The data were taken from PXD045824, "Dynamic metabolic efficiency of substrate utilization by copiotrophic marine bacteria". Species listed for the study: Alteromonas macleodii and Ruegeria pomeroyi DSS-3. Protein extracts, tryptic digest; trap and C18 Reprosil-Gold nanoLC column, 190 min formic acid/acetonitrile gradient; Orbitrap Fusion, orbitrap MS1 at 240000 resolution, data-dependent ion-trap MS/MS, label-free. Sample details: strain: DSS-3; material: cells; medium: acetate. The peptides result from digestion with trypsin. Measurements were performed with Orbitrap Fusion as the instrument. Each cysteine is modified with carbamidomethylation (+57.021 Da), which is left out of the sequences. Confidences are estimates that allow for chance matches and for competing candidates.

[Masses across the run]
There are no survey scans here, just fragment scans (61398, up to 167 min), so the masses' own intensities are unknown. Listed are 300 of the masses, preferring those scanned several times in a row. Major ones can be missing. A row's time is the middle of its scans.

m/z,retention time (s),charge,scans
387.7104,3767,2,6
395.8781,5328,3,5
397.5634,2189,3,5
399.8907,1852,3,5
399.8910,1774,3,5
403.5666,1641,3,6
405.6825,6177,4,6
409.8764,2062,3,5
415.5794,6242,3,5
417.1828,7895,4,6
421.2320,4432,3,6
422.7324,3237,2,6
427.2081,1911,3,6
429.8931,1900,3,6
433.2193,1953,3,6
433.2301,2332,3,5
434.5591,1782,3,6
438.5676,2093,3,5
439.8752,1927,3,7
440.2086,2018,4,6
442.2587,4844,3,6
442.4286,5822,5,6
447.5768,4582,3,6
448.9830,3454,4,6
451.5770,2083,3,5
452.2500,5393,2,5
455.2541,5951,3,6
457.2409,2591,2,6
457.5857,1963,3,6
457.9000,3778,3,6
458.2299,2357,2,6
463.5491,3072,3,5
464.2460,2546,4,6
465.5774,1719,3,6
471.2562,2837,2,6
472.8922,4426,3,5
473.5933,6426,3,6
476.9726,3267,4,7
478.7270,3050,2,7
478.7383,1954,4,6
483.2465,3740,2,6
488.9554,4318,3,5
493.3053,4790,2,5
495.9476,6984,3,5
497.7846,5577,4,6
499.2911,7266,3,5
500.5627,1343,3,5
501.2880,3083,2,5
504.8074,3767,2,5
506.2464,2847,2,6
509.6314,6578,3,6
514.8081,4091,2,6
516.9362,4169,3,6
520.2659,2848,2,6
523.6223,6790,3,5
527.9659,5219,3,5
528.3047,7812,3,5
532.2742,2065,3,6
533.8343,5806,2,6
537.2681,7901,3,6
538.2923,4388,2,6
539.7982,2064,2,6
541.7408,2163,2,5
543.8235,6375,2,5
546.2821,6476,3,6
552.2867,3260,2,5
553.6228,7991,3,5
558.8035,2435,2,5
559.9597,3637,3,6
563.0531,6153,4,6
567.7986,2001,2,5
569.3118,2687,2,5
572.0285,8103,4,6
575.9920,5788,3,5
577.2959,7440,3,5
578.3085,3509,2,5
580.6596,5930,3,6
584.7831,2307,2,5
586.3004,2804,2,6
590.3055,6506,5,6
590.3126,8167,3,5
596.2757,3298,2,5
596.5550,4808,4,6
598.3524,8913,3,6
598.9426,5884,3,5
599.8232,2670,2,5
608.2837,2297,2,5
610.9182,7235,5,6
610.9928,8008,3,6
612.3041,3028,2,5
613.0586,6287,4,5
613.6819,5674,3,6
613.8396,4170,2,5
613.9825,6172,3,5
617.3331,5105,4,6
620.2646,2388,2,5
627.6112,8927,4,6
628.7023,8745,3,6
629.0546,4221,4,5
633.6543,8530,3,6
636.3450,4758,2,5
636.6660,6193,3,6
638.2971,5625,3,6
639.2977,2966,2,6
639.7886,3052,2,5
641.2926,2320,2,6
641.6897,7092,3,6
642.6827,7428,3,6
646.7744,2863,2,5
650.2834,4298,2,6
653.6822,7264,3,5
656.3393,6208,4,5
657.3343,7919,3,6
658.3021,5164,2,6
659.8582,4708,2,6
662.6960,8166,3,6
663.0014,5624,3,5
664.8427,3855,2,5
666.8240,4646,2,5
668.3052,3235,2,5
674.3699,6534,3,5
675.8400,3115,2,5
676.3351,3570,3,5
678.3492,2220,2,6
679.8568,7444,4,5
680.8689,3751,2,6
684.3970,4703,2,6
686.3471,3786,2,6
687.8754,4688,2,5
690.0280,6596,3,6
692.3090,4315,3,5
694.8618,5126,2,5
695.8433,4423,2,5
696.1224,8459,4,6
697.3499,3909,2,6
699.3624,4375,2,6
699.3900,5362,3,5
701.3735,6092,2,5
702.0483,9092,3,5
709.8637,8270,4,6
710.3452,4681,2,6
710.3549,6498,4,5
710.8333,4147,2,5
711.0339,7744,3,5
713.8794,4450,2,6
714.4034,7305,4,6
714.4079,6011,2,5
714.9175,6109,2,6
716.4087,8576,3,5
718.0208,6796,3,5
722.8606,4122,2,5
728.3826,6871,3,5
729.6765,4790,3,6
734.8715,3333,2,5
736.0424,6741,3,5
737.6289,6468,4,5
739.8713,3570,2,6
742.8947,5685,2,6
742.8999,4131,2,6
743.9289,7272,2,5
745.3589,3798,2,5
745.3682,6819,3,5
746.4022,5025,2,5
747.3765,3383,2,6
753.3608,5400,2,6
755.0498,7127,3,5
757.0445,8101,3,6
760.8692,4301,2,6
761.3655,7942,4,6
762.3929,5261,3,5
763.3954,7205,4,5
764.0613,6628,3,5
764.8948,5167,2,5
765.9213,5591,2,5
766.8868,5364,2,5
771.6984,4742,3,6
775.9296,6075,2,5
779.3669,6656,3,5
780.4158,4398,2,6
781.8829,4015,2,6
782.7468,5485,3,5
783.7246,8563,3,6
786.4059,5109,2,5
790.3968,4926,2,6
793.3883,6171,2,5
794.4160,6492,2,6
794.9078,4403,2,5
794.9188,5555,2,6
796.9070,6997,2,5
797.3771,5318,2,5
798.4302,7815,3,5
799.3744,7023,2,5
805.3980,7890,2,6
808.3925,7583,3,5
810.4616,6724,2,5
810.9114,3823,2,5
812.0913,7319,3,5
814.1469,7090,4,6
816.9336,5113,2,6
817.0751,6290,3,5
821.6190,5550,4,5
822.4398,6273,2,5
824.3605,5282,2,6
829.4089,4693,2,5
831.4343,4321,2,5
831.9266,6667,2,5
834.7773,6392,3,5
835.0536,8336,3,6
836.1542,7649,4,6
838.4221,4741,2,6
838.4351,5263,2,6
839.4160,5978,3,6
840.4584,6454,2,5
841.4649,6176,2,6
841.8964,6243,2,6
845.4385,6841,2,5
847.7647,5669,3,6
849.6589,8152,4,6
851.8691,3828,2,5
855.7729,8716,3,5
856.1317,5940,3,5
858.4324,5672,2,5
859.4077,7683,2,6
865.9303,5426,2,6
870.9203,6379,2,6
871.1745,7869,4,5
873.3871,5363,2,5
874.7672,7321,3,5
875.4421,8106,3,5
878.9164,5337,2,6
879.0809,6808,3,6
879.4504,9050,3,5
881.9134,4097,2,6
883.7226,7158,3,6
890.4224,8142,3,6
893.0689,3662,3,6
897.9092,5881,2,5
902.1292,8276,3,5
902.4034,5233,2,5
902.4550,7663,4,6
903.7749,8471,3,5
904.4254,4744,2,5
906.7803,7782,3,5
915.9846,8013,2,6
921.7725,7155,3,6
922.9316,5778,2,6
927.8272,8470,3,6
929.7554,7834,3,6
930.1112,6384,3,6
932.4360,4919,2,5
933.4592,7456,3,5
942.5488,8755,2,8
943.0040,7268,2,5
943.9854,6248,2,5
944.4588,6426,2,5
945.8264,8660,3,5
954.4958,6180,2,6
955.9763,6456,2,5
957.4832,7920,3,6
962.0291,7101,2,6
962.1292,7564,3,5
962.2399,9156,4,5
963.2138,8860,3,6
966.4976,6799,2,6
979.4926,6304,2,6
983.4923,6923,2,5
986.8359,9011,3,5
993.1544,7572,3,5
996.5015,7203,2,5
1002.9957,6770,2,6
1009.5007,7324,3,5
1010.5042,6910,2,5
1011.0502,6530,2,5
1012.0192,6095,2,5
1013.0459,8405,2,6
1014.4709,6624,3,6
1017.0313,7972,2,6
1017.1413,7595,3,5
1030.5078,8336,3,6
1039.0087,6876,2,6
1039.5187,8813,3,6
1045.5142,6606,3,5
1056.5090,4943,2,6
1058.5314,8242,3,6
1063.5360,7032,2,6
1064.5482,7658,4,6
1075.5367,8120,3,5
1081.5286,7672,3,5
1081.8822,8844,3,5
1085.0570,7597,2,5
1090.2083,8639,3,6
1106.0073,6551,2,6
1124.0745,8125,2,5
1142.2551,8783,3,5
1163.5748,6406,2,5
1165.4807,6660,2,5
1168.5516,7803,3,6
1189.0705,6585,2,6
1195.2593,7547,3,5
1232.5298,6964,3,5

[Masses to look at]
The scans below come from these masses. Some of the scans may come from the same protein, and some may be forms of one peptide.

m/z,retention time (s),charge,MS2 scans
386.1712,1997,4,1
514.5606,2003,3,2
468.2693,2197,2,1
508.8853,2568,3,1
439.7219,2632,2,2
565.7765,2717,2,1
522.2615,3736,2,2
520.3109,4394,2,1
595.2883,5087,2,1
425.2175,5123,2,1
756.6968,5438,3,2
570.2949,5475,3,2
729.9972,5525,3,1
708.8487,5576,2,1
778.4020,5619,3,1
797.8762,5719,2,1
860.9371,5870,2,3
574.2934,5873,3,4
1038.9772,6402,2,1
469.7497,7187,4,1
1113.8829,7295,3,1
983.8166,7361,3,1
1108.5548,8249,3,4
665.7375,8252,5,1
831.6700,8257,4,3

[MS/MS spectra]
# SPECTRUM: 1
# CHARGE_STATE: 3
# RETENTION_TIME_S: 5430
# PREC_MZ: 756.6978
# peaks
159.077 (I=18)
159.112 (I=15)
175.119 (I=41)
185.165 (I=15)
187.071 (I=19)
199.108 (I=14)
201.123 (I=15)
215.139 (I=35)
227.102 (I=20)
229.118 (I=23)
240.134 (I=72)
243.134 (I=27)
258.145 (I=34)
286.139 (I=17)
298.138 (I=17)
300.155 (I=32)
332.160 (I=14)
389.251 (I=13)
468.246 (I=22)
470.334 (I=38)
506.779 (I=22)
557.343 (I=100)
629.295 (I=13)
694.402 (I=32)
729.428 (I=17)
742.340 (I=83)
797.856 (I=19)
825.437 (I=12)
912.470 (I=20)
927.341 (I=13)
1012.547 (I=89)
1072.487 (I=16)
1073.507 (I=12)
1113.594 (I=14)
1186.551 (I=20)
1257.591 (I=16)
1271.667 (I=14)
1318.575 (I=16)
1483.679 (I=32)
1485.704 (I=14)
Candidates, best first:
1. ASVLDAVEPEANCSMHPATLR | 0.99
Source protein: Formate dehydrogenase, alpha subunit (SPO0834, Q5LV68)
Assignments:
159.077  b2
175.119  y1
187.071  int(DA)
199.108  int(EP-CO)
201.123  int(LD-CO)
215.139  int(TL)
227.102  int(EP)
229.118  int(LD)
240.134  b3-H2O
258.145  b3
286.139  int(DAV)
298.138  int(PEA)
300.155  int(LDA)
389.251  y3
468.246  b5-H2O
557.343  y5
629.295  y11++
694.402  y6
742.340  y13++
797.856  y14-H2O++
825.437  y7
912.470  y8
1072.487  y9
1186.551  y10
1257.591  y11
1483.679  y13

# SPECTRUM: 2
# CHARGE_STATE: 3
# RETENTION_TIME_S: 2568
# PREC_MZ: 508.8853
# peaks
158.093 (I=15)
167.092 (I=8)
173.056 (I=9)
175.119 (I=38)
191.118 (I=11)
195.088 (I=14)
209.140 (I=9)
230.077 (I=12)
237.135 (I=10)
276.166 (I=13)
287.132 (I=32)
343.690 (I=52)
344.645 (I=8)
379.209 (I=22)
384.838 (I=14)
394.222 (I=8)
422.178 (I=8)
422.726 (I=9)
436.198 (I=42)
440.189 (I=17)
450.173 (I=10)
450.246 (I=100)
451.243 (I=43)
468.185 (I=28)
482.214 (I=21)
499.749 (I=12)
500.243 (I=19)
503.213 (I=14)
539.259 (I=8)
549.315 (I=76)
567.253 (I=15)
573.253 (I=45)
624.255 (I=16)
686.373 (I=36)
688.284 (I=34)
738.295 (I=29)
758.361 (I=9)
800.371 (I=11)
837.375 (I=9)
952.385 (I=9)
Candidates, best first:
1. [-17.0265]-QGFGHNNVDHCTR | 0.99
Source protein: Formate dehydrogenase, alpha subunit (SPO0834, Q5LV68)
Assignments:
158.093  y1-NH3
175.119  y1
276.166  y2
287.132  y4++
344.645  y5++
436.198  y3
468.185  b9-NH3++
503.213  parent-NH3+++
573.253  y4
624.255  b6
688.284  y5
738.295  b7
952.385  b9
Probably co-isolated: DGGTHVAGFR, 2+, precursor 508.75. Ions: b2 173.056, b3 230.077, y3 379.209, y4 450.246, y5 549.315, b6 567.253, y6 686.373

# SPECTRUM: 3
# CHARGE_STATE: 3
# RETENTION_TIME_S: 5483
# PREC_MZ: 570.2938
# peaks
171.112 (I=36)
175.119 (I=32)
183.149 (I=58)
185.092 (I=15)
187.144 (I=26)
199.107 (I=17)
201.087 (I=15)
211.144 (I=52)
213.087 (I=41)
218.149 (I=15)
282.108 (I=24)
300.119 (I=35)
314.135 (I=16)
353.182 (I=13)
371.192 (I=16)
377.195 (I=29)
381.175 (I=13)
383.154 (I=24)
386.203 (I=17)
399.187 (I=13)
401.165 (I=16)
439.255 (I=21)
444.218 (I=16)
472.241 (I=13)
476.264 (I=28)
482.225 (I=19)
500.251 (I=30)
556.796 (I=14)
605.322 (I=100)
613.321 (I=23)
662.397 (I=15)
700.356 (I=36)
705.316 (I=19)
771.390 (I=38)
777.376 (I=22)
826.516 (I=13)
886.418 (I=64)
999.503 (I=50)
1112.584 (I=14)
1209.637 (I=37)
Candidates, best first:
1. TPDSVPLLDASHVAMR | 0.99
Source protein: Formate dehydrogenase, alpha subunit (SPO0834, Q5LV68)
Assignments:
171.112  a2
175.119  y1
183.149  int(PL-CO)
185.092  int(PD-CO)
199.107  b2
211.144  int(PL)
213.087  int(PD)
282.108  int(PDS-H2O)
300.119  int(PDS)
314.135  b3
377.195  y3
383.154  b4-H2O
386.203  y7++
399.187  int(PDSV)
401.165  b4
439.255  int(PLLD)
476.264  y4
482.225  b5-H2O
500.251  y9++
556.796  y10++
605.322  y11++
613.321  y5
700.356  y6
771.390  y7
886.418  y8
999.503  y9
1112.584  y10
1209.637  y11

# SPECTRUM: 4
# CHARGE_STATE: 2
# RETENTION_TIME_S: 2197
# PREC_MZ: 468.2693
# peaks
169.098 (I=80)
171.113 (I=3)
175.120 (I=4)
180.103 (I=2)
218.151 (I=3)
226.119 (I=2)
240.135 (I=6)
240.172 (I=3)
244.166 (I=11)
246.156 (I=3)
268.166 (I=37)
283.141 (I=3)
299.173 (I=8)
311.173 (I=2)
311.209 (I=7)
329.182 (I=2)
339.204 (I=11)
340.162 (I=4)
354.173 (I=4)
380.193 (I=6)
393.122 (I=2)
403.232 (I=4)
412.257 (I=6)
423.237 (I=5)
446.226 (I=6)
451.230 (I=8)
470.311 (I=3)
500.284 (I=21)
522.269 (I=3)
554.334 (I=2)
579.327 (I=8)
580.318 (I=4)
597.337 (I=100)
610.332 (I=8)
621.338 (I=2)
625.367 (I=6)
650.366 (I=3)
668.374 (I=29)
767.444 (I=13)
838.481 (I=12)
Candidates, best first:
1. PAVAPPGQAK | 0.99
Source protein: Formate dehydrogenase, alpha subunit (SPO0834, Q5LV68)
Assignments:
169.098  b2
171.113  int(AV)
218.151  y2
240.172  a3
268.166  b3
283.141  int(PGQ)
299.173  y6++
311.209  a4
329.182  y3-NH3
339.204  b4
380.193  int(PPGQ)
403.232  y4
451.230  int(PPGQA)
500.284  y5
597.337  y6
668.374  y7
767.444  y8
838.481  y9

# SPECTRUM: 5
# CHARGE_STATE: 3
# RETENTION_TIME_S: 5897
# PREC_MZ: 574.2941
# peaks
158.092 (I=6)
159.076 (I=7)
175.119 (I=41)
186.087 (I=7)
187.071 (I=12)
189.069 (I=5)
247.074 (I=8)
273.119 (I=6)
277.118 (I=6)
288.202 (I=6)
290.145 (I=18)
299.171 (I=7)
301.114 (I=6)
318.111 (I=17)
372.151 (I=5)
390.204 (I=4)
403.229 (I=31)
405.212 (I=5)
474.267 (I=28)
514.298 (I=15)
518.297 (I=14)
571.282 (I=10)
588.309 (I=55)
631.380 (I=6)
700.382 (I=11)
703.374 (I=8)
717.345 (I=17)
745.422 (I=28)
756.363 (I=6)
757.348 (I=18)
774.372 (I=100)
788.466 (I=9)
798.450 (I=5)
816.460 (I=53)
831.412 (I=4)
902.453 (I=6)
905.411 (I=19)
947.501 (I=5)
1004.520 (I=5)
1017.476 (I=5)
Candidates, best first:
1. KFEILGGAMGENALDR | 0.99
Source protein: Large ribosomal subunit protein uL10 (rplJ, Q5LMQ3)
Assignments:
158.092  y1-NH3
159.076  int(GE-CO)
175.119  y1
186.087  int(NA)
187.071  int(GE)
189.069  int(MG)
273.119  y2-NH3
277.118  int(FE)
290.145  y2
299.171  int(NAL)
301.114  int(GEN)
372.151  int(GENA)
390.204  int(FEI)
403.229  y3
405.212  b3
474.267  y4
518.297  b4
571.282  y5-NH3
588.309  y5
631.380  b5
717.345  y6
745.422  b7
756.363  y7-H2O
757.348  y7-NH3
774.372  y7
788.466  a8
798.450  b8-H2O
816.460  b8
905.411  y8
947.501  b9
1004.520  b10
Probably co-isolated: MDAMWPEIR, 2+, precursor 574.76. Ions: b2 247.074, y2 288.202, b3 318.111, y4 514.298, y6 831.412, y7 902.453, y8 1017.476

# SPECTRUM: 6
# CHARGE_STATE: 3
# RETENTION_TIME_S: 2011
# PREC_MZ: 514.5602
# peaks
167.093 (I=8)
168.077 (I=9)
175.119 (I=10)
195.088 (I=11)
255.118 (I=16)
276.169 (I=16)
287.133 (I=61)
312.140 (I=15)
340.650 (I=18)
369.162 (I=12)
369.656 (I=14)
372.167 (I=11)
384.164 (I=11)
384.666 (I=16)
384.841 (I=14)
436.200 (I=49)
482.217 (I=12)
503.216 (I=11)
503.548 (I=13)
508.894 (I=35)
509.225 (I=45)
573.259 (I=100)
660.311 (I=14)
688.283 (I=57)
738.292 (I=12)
Relative to scan 2, this peptide measures about 17.02 Da heavier. Shared peaks include that scan's y1, y2, y3, y4, y4++ and y5.
Candidates, best first:
1. QGFGHNNVDHCTR | 0.90
Source protein: Formate dehydrogenase, alpha subunit (SPO0834, Q5LV68)
Assignments:
167.093  int(GH-CO)
168.077  b2-H2O
175.119  y1
195.088  int(GH)
255.118  b5-H2O++
276.169  y2
287.133  y4++
312.140  b6-H2O++
369.162  b7-H2O++
369.656  b7-NH3++
372.167  b4-H2O
436.200  y3
509.225  b5-H2O
573.259  y4
688.283  y5
738.292  b7-NH3

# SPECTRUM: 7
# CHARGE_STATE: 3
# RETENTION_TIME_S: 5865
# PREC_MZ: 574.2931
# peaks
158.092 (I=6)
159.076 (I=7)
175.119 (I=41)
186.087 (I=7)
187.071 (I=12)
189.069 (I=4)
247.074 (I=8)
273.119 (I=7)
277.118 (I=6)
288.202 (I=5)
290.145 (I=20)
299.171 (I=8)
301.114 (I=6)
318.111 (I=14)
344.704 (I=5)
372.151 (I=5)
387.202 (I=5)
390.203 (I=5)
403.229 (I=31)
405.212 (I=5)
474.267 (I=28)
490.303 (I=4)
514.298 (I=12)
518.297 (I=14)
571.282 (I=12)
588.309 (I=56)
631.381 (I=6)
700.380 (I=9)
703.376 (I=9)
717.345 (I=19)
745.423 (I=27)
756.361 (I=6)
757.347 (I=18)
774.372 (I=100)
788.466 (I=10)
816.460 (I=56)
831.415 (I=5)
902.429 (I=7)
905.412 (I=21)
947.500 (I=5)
The same precursor as scan 5. Shared peaks include scan 5's y1, y2, y3, y4, y5, y6, y7 and y8.
Candidates, best first:
1. KFEILGGAMGENALDR | 0.99
Source protein: Large ribosomal subunit protein uL10 (rplJ, Q5LMQ3)
Assignments:
158.092  y1-NH3
159.076  int(GE-CO)
175.119  y1
186.087  int(NA)
187.071  int(GE)
189.069  int(MG)
273.119  y2-NH3
277.118  int(FE)
290.145  y2
299.171  int(NAL)
301.114  int(GEN)
318.111  int(MGE)
344.704  b6++
372.151  int(GENA)
387.202  b3-H2O
390.203  int(FEI)
403.229  y3
405.212  b3
474.267  y4
490.303  a4
518.297  b4
571.282  y5-NH3
588.309  y5
631.381  b5
717.345  y6
745.423  b7
756.361  y7-H2O
757.347  y7-NH3
774.372  y7
788.466  a8
816.460  b8
905.412  y8
947.500  b9

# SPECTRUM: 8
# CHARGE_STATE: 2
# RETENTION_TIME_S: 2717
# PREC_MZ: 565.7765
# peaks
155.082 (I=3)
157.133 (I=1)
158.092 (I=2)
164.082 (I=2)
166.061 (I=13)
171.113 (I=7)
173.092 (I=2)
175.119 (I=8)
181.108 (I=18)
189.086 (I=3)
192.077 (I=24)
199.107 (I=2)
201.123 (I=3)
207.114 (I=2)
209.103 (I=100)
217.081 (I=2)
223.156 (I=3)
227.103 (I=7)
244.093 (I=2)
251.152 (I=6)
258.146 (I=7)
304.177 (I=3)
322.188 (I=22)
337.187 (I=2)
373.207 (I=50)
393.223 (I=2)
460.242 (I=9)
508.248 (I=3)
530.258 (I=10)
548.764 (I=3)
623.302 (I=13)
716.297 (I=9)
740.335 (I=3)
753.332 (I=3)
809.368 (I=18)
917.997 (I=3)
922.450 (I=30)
Candidates, best first:
1. AHLADYSPEK | 0.99
Source protein: Formate dehydrogenase, alpha subunit (SPO0834, Q5LV68)
Assignments:
181.108  a2
199.107  int(PE-CO)
209.103  b2
223.156  int(HL-CO)
227.103  int(PE)
251.152  int(HL)
258.146  y2-H2O
304.177  b3-H2O
322.188  b3
373.207  y3
393.223  b4
460.242  y4
508.248  b5
530.258  y9++
623.302  y5
740.335  b7-H2O
809.368  y7
922.450  y8

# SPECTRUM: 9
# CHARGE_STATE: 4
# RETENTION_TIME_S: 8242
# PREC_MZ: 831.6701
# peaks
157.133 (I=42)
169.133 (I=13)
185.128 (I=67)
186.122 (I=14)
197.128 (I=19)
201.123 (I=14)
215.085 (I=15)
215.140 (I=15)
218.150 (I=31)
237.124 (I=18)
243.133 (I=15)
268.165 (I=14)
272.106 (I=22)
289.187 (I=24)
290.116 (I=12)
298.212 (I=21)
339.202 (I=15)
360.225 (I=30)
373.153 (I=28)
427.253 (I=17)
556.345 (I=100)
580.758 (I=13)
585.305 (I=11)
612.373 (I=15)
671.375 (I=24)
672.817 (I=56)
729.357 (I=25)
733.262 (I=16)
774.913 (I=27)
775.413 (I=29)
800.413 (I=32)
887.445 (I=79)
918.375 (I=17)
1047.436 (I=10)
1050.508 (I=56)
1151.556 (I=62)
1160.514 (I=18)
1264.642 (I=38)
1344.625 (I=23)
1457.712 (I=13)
Candidates, best first:
1. IALEGKPCASMADLLTGMTVLTYSEDPVAAAK | 0.99
Source protein: Large ribosomal subunit protein uL10 (rplJ, Q5LMQ3)
Assignments:
157.133  a2
169.133  int(PV-CO)
185.128  b2
186.122  int(GK)
197.128  int(PV)
201.123  y2-NH3
215.140  int(LT)
218.150  y2
243.133  int(LE)
268.165  int(PVA)
272.106  int(ASM-H2O)
289.187  y3
290.116  int(ASM)
298.212  b3
339.202  int(PVAA)
360.225  y4
427.253  b4
556.345  y6
612.373  b6
671.375  y7
672.817  b13++
729.357  b14++
800.413  y8
887.445  y9
1050.508  y10
1151.556  y11
1264.642  y12
1344.625  b13
1457.712  b14

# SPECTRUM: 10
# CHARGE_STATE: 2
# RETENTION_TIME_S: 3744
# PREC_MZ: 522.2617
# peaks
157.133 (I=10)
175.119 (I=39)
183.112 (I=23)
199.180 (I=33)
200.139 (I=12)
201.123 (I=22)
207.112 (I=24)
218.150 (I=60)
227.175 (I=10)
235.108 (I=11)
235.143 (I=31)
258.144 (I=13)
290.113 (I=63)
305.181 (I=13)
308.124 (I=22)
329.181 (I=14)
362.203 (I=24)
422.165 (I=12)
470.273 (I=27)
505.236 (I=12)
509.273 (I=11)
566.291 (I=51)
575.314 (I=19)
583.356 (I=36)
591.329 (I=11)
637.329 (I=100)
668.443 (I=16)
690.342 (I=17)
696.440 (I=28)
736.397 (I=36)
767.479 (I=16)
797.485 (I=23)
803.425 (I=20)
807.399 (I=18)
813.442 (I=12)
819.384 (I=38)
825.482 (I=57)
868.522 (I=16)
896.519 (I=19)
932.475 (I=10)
Candidates, best first:
1. GSYVAGFGSAK | 0.99
Source protein: Formate dehydrogenase, alpha subunit (SPO0834, Q5LV68)
Assignments:
200.139  y2-H2O
201.123  y2-NH3
218.150  y2
290.113  b3-H2O
305.181  y3
308.124  b3
362.203  y4
509.273  y5
566.291  y6
637.329  y7
736.397  y8

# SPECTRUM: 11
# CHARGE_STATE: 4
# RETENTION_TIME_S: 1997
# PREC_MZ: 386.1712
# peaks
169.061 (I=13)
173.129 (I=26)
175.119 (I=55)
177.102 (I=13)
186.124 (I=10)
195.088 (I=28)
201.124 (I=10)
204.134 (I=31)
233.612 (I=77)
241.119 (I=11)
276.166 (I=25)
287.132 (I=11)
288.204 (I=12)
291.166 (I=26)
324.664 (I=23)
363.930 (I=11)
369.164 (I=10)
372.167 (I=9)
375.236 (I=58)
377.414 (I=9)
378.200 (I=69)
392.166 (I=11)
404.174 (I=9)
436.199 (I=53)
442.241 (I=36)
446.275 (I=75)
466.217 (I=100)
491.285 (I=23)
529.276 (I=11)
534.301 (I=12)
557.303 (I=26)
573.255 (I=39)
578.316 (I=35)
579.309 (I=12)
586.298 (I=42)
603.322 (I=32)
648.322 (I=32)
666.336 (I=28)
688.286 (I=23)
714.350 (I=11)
The same neutral mass as scan 6, in a different charge state and at about the same time. Shared peaks include that scan's y1, y2, y3, y4, y4++ and y5.
Candidates, best first:
1. QGFGHNNVDHCTR | 0.90
Source protein: Formate dehydrogenase, alpha subunit (SPO0834, Q5LV68)
Assignments:
169.061  b2-NH3
175.119  y1
276.166  y2
287.132  y4++
369.164  b7-H2O++
372.167  b4-H2O
436.199  y3
573.255  y4
688.286  y5
Probably co-isolated: RHGDLSISSGK, 3+, precursor 386.21. Ions: y2 204.134, y3 291.166, y4 378.200, b4 466.217, y5 491.285, y6 578.316, b6 666.336

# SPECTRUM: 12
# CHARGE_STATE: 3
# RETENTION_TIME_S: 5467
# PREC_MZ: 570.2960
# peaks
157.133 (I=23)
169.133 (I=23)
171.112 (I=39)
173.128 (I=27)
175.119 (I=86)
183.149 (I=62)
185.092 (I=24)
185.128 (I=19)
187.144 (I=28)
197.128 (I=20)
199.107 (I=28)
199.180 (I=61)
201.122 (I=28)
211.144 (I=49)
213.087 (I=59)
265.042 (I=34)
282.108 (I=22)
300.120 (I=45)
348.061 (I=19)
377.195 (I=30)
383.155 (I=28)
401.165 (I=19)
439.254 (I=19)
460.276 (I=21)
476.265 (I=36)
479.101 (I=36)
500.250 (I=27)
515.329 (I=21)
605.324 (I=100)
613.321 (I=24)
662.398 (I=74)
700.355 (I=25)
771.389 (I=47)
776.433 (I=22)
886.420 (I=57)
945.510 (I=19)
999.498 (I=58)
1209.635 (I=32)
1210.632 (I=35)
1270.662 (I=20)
Same precursor as scan 3 and at about the same time. Recurring here: that scan's y5, y6, y7, y8, y9, y9++, y11 and y11++.
Candidates, best first:
1. TPDSVPLLDASHVAMR | 0.99
Source protein: Formate dehydrogenase, alpha subunit (SPO0834, Q5LV68)
Assignments:
169.133  int(VP-CO)
171.112  a2
175.119  y1
183.149  int(PL-CO)
185.092  int(PD-CO)
197.128  int(VP)
199.107  b2
211.144  int(PL)
213.087  int(PD)
282.108  int(PDS-H2O)
300.120  int(PDS)
377.195  y3
383.155  b4-H2O
401.165  b4
439.254  int(PLLD)
476.265  y4
500.250  y9++
605.324  y11++
613.321  y5
700.355  y6
771.389  y7
886.420  y8
999.498  y9
1209.635  y11
1210.632  y11 isotope

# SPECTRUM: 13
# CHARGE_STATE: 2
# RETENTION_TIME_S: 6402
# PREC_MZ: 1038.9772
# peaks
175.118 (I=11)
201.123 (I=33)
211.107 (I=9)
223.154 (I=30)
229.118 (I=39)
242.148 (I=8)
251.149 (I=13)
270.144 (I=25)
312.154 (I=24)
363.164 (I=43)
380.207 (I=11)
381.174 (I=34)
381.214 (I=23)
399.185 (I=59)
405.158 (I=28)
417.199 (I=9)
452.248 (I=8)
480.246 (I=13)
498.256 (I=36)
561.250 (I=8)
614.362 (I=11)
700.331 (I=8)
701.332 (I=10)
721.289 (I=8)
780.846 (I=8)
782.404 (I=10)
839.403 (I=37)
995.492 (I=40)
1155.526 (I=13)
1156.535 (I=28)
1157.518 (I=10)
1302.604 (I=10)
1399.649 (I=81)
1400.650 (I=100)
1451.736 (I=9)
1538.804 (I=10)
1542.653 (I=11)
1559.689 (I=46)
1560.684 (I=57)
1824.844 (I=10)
Candidates, best first:
1. EVTSVCPFCGVGCQLSFK isolated at M+2 | 0.99
Source protein: Formate dehydrogenase, alpha subunit (SPO0834, Q5LV68)
Assignments:
201.123  a2
211.107  b2-H2O
229.118  b2
242.148  int(QL)
312.154  b3-H2O
381.214  y3
399.185  b4-H2O
405.158  int(CPF)
417.199  b4
498.256  y9++
561.250  int(PFCGV)
700.331  y12++
839.403  y7
995.492  y9
1155.526  y10
1156.535  y10 isotope
1302.604  y11
1399.649  y12
1400.650  y12 isotope
1542.653  y13-NH3
1559.689  y13
1560.684  y13 isotope

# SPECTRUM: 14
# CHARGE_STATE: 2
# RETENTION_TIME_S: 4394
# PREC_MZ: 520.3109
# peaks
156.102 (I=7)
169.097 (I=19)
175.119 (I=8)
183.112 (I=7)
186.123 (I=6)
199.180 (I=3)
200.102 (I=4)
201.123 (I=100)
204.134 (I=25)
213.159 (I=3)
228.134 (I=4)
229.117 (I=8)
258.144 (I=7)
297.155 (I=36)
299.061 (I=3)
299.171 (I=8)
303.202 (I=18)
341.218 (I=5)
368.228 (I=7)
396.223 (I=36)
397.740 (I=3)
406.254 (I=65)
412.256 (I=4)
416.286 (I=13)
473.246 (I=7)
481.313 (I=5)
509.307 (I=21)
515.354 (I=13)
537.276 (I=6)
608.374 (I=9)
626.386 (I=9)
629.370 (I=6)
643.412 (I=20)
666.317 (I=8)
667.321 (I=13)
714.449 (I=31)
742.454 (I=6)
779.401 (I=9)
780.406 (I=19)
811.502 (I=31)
Candidates, best first:
1. DIPAQVIVGK | 0.99
Source protein: Virulence factor domain-containing protein (SPO1861, Q5LSA7)
Assignments:
169.097  int(PA)
186.123  y2-H2O
200.102  int(AQ)
201.123  a2
204.134  y2
213.159  int(VI)
228.134  int(QV)
229.117  b2
297.155  int(PAQ)
299.171  int(AQV)
303.202  y3
341.218  int(QVI)
396.223  int(PAQV)
397.740  y8-NH3++
406.254  y8++
412.256  int(AQVI)
416.286  y4
509.307  int(PAQVI)
515.354  y5
608.374  int(PAQVIV)
626.386  y6-NH3
643.412  y6
714.449  y7
811.502  y8
Probably co-isolated: SGIIETNFR, 2+, precursor 518.77. Ions: y1 175.119, b3 258.144, y4 537.276, y5 666.317, y6 779.401

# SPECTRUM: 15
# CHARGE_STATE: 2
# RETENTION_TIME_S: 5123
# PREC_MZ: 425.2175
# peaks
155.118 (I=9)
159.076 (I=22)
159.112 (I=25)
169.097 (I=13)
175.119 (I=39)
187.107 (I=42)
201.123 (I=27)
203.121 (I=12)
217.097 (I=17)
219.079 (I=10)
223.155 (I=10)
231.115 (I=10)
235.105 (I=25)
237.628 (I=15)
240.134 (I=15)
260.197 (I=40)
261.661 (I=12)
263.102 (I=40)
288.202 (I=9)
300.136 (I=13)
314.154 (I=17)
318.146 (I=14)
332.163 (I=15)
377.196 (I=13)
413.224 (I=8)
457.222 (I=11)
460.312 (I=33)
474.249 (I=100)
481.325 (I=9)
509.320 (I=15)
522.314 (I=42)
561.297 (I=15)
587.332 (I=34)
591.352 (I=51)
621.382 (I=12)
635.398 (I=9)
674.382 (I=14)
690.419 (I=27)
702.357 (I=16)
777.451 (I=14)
Candidates, best first:
1. FDLPAMR | 0.99
Source protein: Quinolinate synthase (nadA, Q5LNG2)
Assignments:
175.119  y1
235.105  a2
237.628  y4++
263.102  b2
300.136  int(PAM)
377.196  y3
413.224  int(LPAM)
457.222  y4-NH3
474.249  y4
587.332  y5
702.357  y6
Probably co-isolated: ASVMSILK, 2+, precursor 424.75. Ions: b2 159.076, y2 260.197, y4 460.312, y5 591.352, y6 690.419, y7 777.451

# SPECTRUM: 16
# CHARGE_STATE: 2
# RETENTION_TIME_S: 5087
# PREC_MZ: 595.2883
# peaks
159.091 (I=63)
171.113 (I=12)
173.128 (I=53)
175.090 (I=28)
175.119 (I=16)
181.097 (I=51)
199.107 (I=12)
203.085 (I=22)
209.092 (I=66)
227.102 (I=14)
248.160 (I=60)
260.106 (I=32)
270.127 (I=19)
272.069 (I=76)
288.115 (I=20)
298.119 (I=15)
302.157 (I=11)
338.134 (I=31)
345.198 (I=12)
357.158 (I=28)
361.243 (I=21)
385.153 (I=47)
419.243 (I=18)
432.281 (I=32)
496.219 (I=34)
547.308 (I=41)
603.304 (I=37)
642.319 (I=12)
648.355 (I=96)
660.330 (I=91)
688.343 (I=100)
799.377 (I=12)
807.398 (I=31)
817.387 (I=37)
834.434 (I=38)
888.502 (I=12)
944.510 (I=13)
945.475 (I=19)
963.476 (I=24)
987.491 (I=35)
Candidates, best first:
1. AMGIEPGDMIR | 0.98
Source protein: Formate dehydrogenase, alpha subunit (SPO0834, Q5LV68)
Assignments:
175.090  a2
175.119  y1
203.085  b2
260.106  b3
419.243  y3
688.343  y6
799.377  y7-H2O
817.387  y7
987.491  y9
Probably co-isolated: EPEWTDALTK, 2+, precursor 595.29. Ions: b2 227.102, y2 248.160, y3 361.243, y4 432.281, y5 547.308, y6 648.355, y7 834.434, y8 963.476

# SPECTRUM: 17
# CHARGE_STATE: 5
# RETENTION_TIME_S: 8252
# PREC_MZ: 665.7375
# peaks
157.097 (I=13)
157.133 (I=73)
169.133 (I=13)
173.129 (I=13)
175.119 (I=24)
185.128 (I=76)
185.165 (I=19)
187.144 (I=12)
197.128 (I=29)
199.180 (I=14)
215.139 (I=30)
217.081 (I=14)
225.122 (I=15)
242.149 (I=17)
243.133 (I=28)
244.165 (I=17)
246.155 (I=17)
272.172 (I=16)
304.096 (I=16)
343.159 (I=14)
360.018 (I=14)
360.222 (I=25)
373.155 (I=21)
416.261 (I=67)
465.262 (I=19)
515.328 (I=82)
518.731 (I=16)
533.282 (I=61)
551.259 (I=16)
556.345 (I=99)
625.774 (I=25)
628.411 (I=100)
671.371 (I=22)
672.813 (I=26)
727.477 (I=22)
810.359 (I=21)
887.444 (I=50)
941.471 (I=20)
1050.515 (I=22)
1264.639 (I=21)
Candidates, best first:
1. IALEGKPCASMADLLTGMTVLTYSEDPVAAAK isolated at M+1 | 0.90
Source protein: Large ribosomal subunit protein uL10 (rplJ, Q5LMQ3)
Assignments:
157.133  a2
185.128  b2
242.149  int(VAA)
360.222  y4
556.345  y6
671.371  y7
672.813  b13++
887.444  y9
1050.515  y10
1264.639  y12

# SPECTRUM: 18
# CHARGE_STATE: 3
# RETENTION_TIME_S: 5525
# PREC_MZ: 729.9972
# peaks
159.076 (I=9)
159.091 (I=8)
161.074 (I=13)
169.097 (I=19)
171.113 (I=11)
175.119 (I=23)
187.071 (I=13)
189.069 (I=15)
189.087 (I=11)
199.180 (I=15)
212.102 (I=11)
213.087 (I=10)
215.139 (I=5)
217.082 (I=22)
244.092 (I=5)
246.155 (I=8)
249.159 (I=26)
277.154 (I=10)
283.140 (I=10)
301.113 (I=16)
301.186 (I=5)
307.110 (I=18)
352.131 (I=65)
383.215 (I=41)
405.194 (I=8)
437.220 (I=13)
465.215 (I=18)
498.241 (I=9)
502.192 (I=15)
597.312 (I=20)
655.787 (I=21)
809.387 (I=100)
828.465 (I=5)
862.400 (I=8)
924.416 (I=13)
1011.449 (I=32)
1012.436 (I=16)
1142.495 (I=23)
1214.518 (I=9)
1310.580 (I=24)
Candidates, best first:
1. GMYILGENPAMSDPDVDHAR | 0.99
Source protein: Formate dehydrogenase, alpha subunit (SPO0834, Q5LV68)
Assignments:
159.076  int(GE-CO)
161.074  a2
169.097  int(PA)
171.113  int(LG)
175.119  y1
187.071  int(GE)
189.069  b2
212.102  int(NP)
213.087  int(DP)
244.092  int(EN)
246.155  y2
249.159  int(YI-CO)
277.154  int(YI)
283.140  int(NPA)
301.113  int(GEN)
352.131  b3
383.215  y3
405.194  y7++
437.220  a4
465.215  b4
498.241  y4
502.192  int(PAMSD)
597.312  y5
655.787  y12++
809.387  y7
924.416  y8
1011.449  y9
1142.495  y10
1310.580  y12

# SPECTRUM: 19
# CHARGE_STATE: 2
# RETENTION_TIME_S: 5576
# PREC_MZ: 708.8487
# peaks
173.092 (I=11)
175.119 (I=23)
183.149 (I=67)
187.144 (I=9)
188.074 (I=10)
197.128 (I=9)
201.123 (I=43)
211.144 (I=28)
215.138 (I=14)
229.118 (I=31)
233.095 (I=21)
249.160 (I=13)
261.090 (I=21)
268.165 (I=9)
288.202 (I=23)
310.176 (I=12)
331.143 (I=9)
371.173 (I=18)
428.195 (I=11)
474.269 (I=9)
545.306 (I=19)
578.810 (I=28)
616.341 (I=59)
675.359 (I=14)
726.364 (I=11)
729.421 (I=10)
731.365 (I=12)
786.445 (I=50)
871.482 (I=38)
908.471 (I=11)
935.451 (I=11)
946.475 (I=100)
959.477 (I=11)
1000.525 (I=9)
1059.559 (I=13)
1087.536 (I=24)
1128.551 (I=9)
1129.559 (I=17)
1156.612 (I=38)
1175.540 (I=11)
Candidates, best first:
1. MEPICGIAAGELR | 0.99
Source protein: Formate dehydrogenase, alpha subunit (SPO0834, Q5LV68)
Assignments:
175.119  y1
183.149  int(PI-CO)
211.144  int(PI)
233.095  a2
261.090  b2
288.202  y2
331.143  int(ICG)
371.173  int(PIC)
428.195  int(PICG)
474.269  y4
545.306  y5
578.810  y11++
616.341  y6
729.421  y7
786.445  y8
946.475  y9
1059.559  y10
1156.612  y11
Probably co-isolated: RPNEAMHVKPYGAVGQVEPVLCNLR, 4+, precursor 709.37. Ions: y5 675.359, y7 871.482, b8 935.451, y8 1000.525

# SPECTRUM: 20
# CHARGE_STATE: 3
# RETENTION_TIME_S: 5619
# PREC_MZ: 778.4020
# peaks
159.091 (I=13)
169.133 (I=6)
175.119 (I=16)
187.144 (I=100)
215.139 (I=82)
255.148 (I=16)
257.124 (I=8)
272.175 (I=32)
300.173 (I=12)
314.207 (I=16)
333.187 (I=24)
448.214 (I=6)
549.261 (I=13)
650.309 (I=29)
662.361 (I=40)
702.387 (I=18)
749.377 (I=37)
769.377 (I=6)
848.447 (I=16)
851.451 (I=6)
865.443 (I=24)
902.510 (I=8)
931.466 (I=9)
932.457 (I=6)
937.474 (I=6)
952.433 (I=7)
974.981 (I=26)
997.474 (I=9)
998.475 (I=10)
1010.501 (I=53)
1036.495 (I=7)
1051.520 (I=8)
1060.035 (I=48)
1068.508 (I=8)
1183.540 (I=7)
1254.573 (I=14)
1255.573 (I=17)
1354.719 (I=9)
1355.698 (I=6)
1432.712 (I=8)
Candidates, best first:
1. TLVASCIRPVAEGMVVTTDSAR | 0.99
Source protein: Formate dehydrogenase, alpha subunit (SPO0834, Q5LV68)
Assignments:
175.119  y1
187.144  a2
215.139  b2
314.207  b3
333.187  y3
448.214  y4
549.261  y5
650.309  y6
749.377  y7
848.447  y8
851.451  y16++
931.466  y17++
974.981  y18++
1010.501  y19++
1051.520  y20-NH3++
1060.035  y20++
1354.719  b13
1432.712  y14

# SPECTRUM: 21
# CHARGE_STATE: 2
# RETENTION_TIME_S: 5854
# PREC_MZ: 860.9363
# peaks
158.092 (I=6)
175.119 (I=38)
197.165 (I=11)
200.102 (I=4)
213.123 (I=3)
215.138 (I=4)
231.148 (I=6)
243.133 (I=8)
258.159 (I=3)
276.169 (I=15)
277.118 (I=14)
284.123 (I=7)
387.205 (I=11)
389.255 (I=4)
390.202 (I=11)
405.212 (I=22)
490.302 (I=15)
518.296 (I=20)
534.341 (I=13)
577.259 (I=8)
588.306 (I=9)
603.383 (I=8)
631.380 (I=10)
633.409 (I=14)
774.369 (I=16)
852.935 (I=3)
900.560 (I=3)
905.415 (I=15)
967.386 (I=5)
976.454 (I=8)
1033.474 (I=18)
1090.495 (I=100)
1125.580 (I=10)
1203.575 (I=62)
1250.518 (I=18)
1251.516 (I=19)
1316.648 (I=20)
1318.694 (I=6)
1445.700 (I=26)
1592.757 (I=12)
The same neutral mass as scan 7, at another charge and at about the same time. Shared peaks include that scan's b3, b4, b5, y1, y5, y7 and y8.
Candidates, best first:
1. KFEILGGAMGENALDR | 0.99
Source protein: Large ribosomal subunit protein uL10 (rplJ, Q5LMQ3)
Assignments:
158.092  y1-NH3
175.119  y1
215.138  int(EI-CO)
243.133  int(EI)
258.159  b2-H2O
276.169  b2
277.118  int(FE)
387.205  b3-H2O
390.202  int(FEI)
405.212  b3
490.302  a4
518.296  b4
588.306  y5
603.383  a5
631.380  b5
774.369  y7
905.415  y8
976.454  y9
1033.474  y10
1090.495  y11
1203.575  y12
1316.648  y13
1445.700  y14
1592.757  y15
Probably co-isolated: VLLHAVPGLAQTEPADMMQGDETR, 3+, precursor 860.42. Ions: b5 534.341, y5 577.259, b6 633.409, b9 900.560, y11 1250.518

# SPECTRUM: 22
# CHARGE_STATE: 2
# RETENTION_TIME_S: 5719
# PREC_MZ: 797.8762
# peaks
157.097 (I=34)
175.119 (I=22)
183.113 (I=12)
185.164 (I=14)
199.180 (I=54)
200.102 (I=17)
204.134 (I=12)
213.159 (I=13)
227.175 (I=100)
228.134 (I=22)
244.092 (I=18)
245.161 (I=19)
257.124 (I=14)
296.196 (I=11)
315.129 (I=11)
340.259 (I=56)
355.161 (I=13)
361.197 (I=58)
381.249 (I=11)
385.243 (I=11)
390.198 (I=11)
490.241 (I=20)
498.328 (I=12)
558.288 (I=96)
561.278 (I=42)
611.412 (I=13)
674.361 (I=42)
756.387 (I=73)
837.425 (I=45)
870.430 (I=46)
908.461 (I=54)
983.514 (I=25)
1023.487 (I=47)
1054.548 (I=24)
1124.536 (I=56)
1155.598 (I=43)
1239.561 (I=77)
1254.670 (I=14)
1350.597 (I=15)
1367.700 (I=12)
Candidates, best first:
1. VGAQDTDAYLAEWR | 0.99
Source protein: Virulence factor domain-containing protein (SPO1861, Q5LSA7)
Assignments:
157.097  b2
175.119  y1
200.102  int(AQ)
228.134  b3
244.092  int(QD)
257.124  int(GAQ)
315.129  int(AQD)
361.197  y2
490.241  y3
561.278  y4
674.361  y5
837.425  y6
908.461  y7
1023.487  y8
1124.536  y9
1239.561  y10
1350.597  y11-NH3
Probably co-isolated: LILVTAINPTPAGEGK, 2+, precursor 797.46. Ions: y2 204.134, b2 227.175, b3 340.259, y4 390.198, y6 558.288, b6 611.412, y8 756.387, y9 870.430, y10 983.514, y11 1054.548, y12 1155.598, y13 1254.670

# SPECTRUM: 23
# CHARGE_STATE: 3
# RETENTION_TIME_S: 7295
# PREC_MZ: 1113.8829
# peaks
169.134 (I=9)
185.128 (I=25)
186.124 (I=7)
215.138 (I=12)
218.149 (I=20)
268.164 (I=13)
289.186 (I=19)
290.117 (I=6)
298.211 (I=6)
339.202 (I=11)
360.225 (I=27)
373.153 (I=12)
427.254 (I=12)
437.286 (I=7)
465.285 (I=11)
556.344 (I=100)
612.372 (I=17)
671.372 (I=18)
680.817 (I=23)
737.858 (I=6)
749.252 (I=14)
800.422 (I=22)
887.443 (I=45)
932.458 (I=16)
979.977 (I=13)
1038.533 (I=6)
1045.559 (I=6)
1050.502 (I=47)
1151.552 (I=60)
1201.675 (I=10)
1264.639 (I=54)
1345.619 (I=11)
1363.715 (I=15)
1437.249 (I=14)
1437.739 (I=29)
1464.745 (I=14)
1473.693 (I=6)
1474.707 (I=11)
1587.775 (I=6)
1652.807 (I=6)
Against scan 9, this peptide measures about 15.98 Da heavier. The peaks in common include that scan's y4, y6, y7, y8, y9, y10, y11 and y12. Moved by the same mass, divided by the ion's charge: scan 9's b13++ to 680.817, b14 to 1473.693.
Candidates, best first:
1. IALEGKPCASM[+15.9949]ADLLTGMTVLTYSEDPVAAAK | 0.99
Source protein: Large ribosomal subunit protein uL10 (rplJ, Q5LMQ3)
Assignments:
185.128  b2
186.124  int(GK)
215.138  int(LT)
218.149  y2
268.164  int(PVA)
289.186  y3
290.117  int(TGM)
298.211  b3
339.202  int(PVAA)
360.225  y4
427.254  b4
556.344  y6
612.372  b6
671.372  y7
680.817  b13++
800.422  y8
887.443  y9
979.977  b19-H2O++
1050.502  y10
1151.552  y11
1264.639  y12
1363.715  y13
1464.745  y14
1473.693  b14
1652.807  y16

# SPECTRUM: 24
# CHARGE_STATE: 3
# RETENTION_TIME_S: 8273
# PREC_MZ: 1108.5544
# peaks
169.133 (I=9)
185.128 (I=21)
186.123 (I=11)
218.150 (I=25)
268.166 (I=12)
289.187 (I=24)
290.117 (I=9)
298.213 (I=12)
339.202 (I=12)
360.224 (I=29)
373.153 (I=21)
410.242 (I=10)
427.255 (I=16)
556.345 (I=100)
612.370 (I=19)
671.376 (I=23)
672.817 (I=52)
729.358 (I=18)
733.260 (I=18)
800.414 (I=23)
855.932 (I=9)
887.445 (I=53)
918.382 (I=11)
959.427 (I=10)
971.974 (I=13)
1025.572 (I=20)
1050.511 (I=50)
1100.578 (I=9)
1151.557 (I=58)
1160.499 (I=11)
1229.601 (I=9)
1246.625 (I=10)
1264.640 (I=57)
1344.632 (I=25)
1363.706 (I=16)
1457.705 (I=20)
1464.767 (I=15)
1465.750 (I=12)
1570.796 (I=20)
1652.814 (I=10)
Same neutral mass as scan 9, in a different charge state. Recurring here: that scan's y4, y6, y7, y8, y9, y10, y11 and y12.
Candidates, best first:
1. IALEGKPCASMADLLTGMTVLTYSEDPVAAAK | 0.99
Source protein: Large ribosomal subunit protein uL10 (rplJ, Q5LMQ3)
Assignments:
185.128  b2
186.123  int(GK)
218.150  y2
268.166  int(PVA)
289.187  y3
290.117  int(ASM)
298.213  b3
339.202  int(PVAA)
360.224  y4
410.242  int(PVAAA)
427.255  b4
556.345  y6
612.370  b6
671.376  y7
672.817  b13++
729.358  b14++
800.414  y8
855.932  b17-H2O++
887.445  y9
971.974  b19-H2O++
1050.511  y10
1151.557  y11
1229.601  b12
1246.625  y12-H2O
1264.640  y12
1344.632  b13
1363.706  y13
1457.705  b14
1464.767  y14
1570.796  b15
1652.814  y16

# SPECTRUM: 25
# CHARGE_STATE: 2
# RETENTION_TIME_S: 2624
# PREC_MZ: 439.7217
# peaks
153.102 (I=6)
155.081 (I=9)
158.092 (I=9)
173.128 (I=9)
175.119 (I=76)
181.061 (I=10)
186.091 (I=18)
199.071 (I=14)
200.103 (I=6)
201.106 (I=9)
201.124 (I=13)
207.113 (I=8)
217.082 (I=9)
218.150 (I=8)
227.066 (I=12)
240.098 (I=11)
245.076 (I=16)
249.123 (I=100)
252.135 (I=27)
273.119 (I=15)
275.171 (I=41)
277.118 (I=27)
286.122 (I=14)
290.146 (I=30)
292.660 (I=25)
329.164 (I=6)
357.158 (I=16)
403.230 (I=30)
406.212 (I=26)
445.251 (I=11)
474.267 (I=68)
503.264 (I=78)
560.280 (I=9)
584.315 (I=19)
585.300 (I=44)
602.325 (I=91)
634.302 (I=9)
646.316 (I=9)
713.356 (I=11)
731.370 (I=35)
Candidates, best first:
1. FEQAIDR | 0.99
Source protein: Virulence factor domain-containing protein (SPO1861, Q5LSA7)
Assignments:
158.092  y1-NH3
175.119  y1
200.103  int(QA)
249.123  a2
273.119  y2-NH3
277.118  b2
290.146  y2
292.660  y5-H2O++
403.230  y3
474.267  y4
584.315  y5-H2O
585.300  y5-NH3
602.325  y5
713.356  y6-H2O
731.370  y6
Probably co-isolated: EDMPMGAK, 2+, precursor 439.69. Ions: y2 218.150, b2 245.076, y3 275.171, y4 406.212, y5 503.264, y6 634.302

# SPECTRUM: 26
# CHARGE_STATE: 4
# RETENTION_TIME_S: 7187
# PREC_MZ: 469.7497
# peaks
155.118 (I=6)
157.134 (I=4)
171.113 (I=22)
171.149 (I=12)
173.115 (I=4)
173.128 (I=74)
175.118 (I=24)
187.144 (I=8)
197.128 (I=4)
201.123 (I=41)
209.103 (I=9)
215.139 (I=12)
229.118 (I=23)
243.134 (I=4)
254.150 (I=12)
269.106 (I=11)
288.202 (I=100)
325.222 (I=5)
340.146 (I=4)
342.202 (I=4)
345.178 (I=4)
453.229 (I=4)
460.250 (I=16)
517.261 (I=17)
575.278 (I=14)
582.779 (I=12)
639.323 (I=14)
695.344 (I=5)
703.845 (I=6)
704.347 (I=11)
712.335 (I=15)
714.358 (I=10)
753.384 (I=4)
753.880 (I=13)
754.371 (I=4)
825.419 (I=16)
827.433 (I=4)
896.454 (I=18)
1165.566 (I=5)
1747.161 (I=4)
Candidates, best first:
1. GLTVVEIMHAIHDGDIR | 0.99
Source protein: Formate dehydrogenase, alpha subunit (SPO0834, Q5LV68)
Assignments:
171.113  b2
173.128  int(TV-CO)
175.118  y1
187.144  int(LT-CO)
197.128  int(LT-H2O)
201.123  int(TV)
209.103  int(HA)
215.139  int(LT)
229.118  int(VE)
243.134  int(EI)
254.150  b3-H2O
269.106  int(MH)
288.202  y2
342.202  int(VEI)
345.178  y9+++
453.229  int(IMHA)
460.250  y4
517.261  y9++
575.278  y5
582.779  y10++
639.323  y11++
703.845  y12++
712.335  y6
753.384  y13++
825.419  y7
896.454  y8

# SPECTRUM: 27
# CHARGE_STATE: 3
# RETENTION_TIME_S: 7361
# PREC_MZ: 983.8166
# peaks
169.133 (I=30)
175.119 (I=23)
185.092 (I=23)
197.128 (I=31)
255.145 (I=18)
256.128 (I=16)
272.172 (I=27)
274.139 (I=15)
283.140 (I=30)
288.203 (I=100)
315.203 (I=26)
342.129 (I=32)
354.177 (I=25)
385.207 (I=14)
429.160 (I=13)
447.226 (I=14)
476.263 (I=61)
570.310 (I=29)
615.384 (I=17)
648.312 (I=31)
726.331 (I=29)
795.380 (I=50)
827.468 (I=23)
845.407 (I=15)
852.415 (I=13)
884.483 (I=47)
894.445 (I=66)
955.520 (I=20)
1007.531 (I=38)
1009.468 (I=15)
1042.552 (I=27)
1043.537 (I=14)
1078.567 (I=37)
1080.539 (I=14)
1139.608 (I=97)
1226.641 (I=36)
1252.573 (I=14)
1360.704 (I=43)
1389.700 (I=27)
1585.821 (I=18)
Candidates, best first:
1. LEGEAVTYPSLSPEDPGQAIVFGDGFPR isolated at M+1 | 0.90
Source protein: Formate dehydrogenase, alpha subunit (SPO0834, Q5LV68)
Assignments:
175.119  y1
255.145  y2-NH3
272.172  y2
283.140  int(PGQ)
342.129  int(PED)
354.177  int(PGQA)
385.207  int(PSLS)
429.160  int(SPED)
476.263  y4
648.312  y6
795.380  y7
845.407  b8-H2O
894.445  y8
1007.531  y9
1078.567  y10
1360.704  y13

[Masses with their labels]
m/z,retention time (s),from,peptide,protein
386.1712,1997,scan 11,QGFGHNNVDHCTR,"Formate dehydrogenase, alpha subunit (Q5LV68)"
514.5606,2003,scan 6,QGFGHNNVDHCTR,"Formate dehydrogenase, alpha subunit (Q5LV68)"
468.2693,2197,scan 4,PAVAPPGQAK,"Formate dehydrogenase, alpha subunit (Q5LV68)"
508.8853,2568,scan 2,[-17.0265]-QGFGHNNVDHCTR,"Formate dehydrogenase, alpha subunit (Q5LV68)"
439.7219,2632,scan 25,FEQAIDR,Virulence factor domain-containing protein (Q5LSA7)
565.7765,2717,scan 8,AHLADYSPEK,"Formate dehydrogenase, alpha subunit (Q5LV68)"
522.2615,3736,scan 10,GSYVAGFGSAK,"Formate dehydrogenase, alpha subunit (Q5LV68)"
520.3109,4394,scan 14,DIPAQVIVGK,Virulence factor domain-containing protein (Q5LSA7)
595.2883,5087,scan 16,AMGIEPGDMIR,"Formate dehydrogenase, alpha subunit (Q5LV68)"
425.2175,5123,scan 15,FDLPAMR,nadA
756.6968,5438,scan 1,ASVLDAVEPEANCSMHPATLR,"Formate dehydrogenase, alpha subunit (Q5LV68)"
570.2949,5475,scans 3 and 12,TPDSVPLLDASHVAMR,"Formate dehydrogenase, alpha subunit (Q5LV68)"
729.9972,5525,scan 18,GMYILGENPAMSDPDVDHAR,"Formate dehydrogenase, alpha subunit (Q5LV68)"
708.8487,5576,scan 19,MEPICGIAAGELR,"Formate dehydrogenase, alpha subunit (Q5LV68)"
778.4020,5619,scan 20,TLVASCIRPVAEGMVVTTDSAR,"Formate dehydrogenase, alpha subunit (Q5LV68)"
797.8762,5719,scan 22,VGAQDTDAYLAEWR,Virulence factor domain-containing protein (Q5LSA7)
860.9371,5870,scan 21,KFEILGGAMGENALDR,rplJ
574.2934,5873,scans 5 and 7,KFEILGGAMGENALDR,rplJ
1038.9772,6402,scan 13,EVTSVCPFCGVGCQLSFK isolated at M+2,"Formate dehydrogenase, alpha subunit (Q5LV68)"
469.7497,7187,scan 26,GLTVVEIMHAIHDGDIR,"Formate dehydrogenase, alpha subunit (Q5LV68)"
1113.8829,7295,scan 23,IALEGKPCASM[+15.9949]ADLLTGMTVLTYSEDPVAAAK,rplJ
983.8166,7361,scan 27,LEGEAVTYPSLSPEDPGQAIVFGDGFPR isolated at M+1,"Formate dehydrogenase, alpha subunit (Q5LV68)"
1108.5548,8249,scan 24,IALEGKPCASMADLLTGMTVLTYSEDPVAAAK,rplJ
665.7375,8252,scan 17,IALEGKPCASMADLLTGMTVLTYSEDPVAAAK isolated at M+1,rplJ
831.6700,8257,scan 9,IALEGKPCASMADLLTGMTVLTYSEDPVAAAK,rplJ

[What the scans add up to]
- Scans 1, 2, 3, 4, 6, 8, 10, 11, 12, 13, 16, 18, 19, 20, 26 and 27: 13 peptides of Formate dehydrogenase, alpha subunit (SPO0834, Q5LV68). These scans cover residues 67-88, 133-148, 232-249, 336-346, 361-373, 492-514, 615-651, 702-711, 755-782 and 827-858 of its 925 residues.
- Scans 5, 7, 9, 17, 21, 23 and 24: 2 peptides of Large ribosomal subunit protein uL10 (rplJ, Q5LMQ3). These scans cover residues 60-91 and 102-117 of its 172 residues.
- Scans 14, 22 and 25: 3 peptides of Virulence factor domain-containing protein (SPO1861, Q5LSA7). These scans cover residues 11-20, 33-39 and 44-57 of its 98 residues.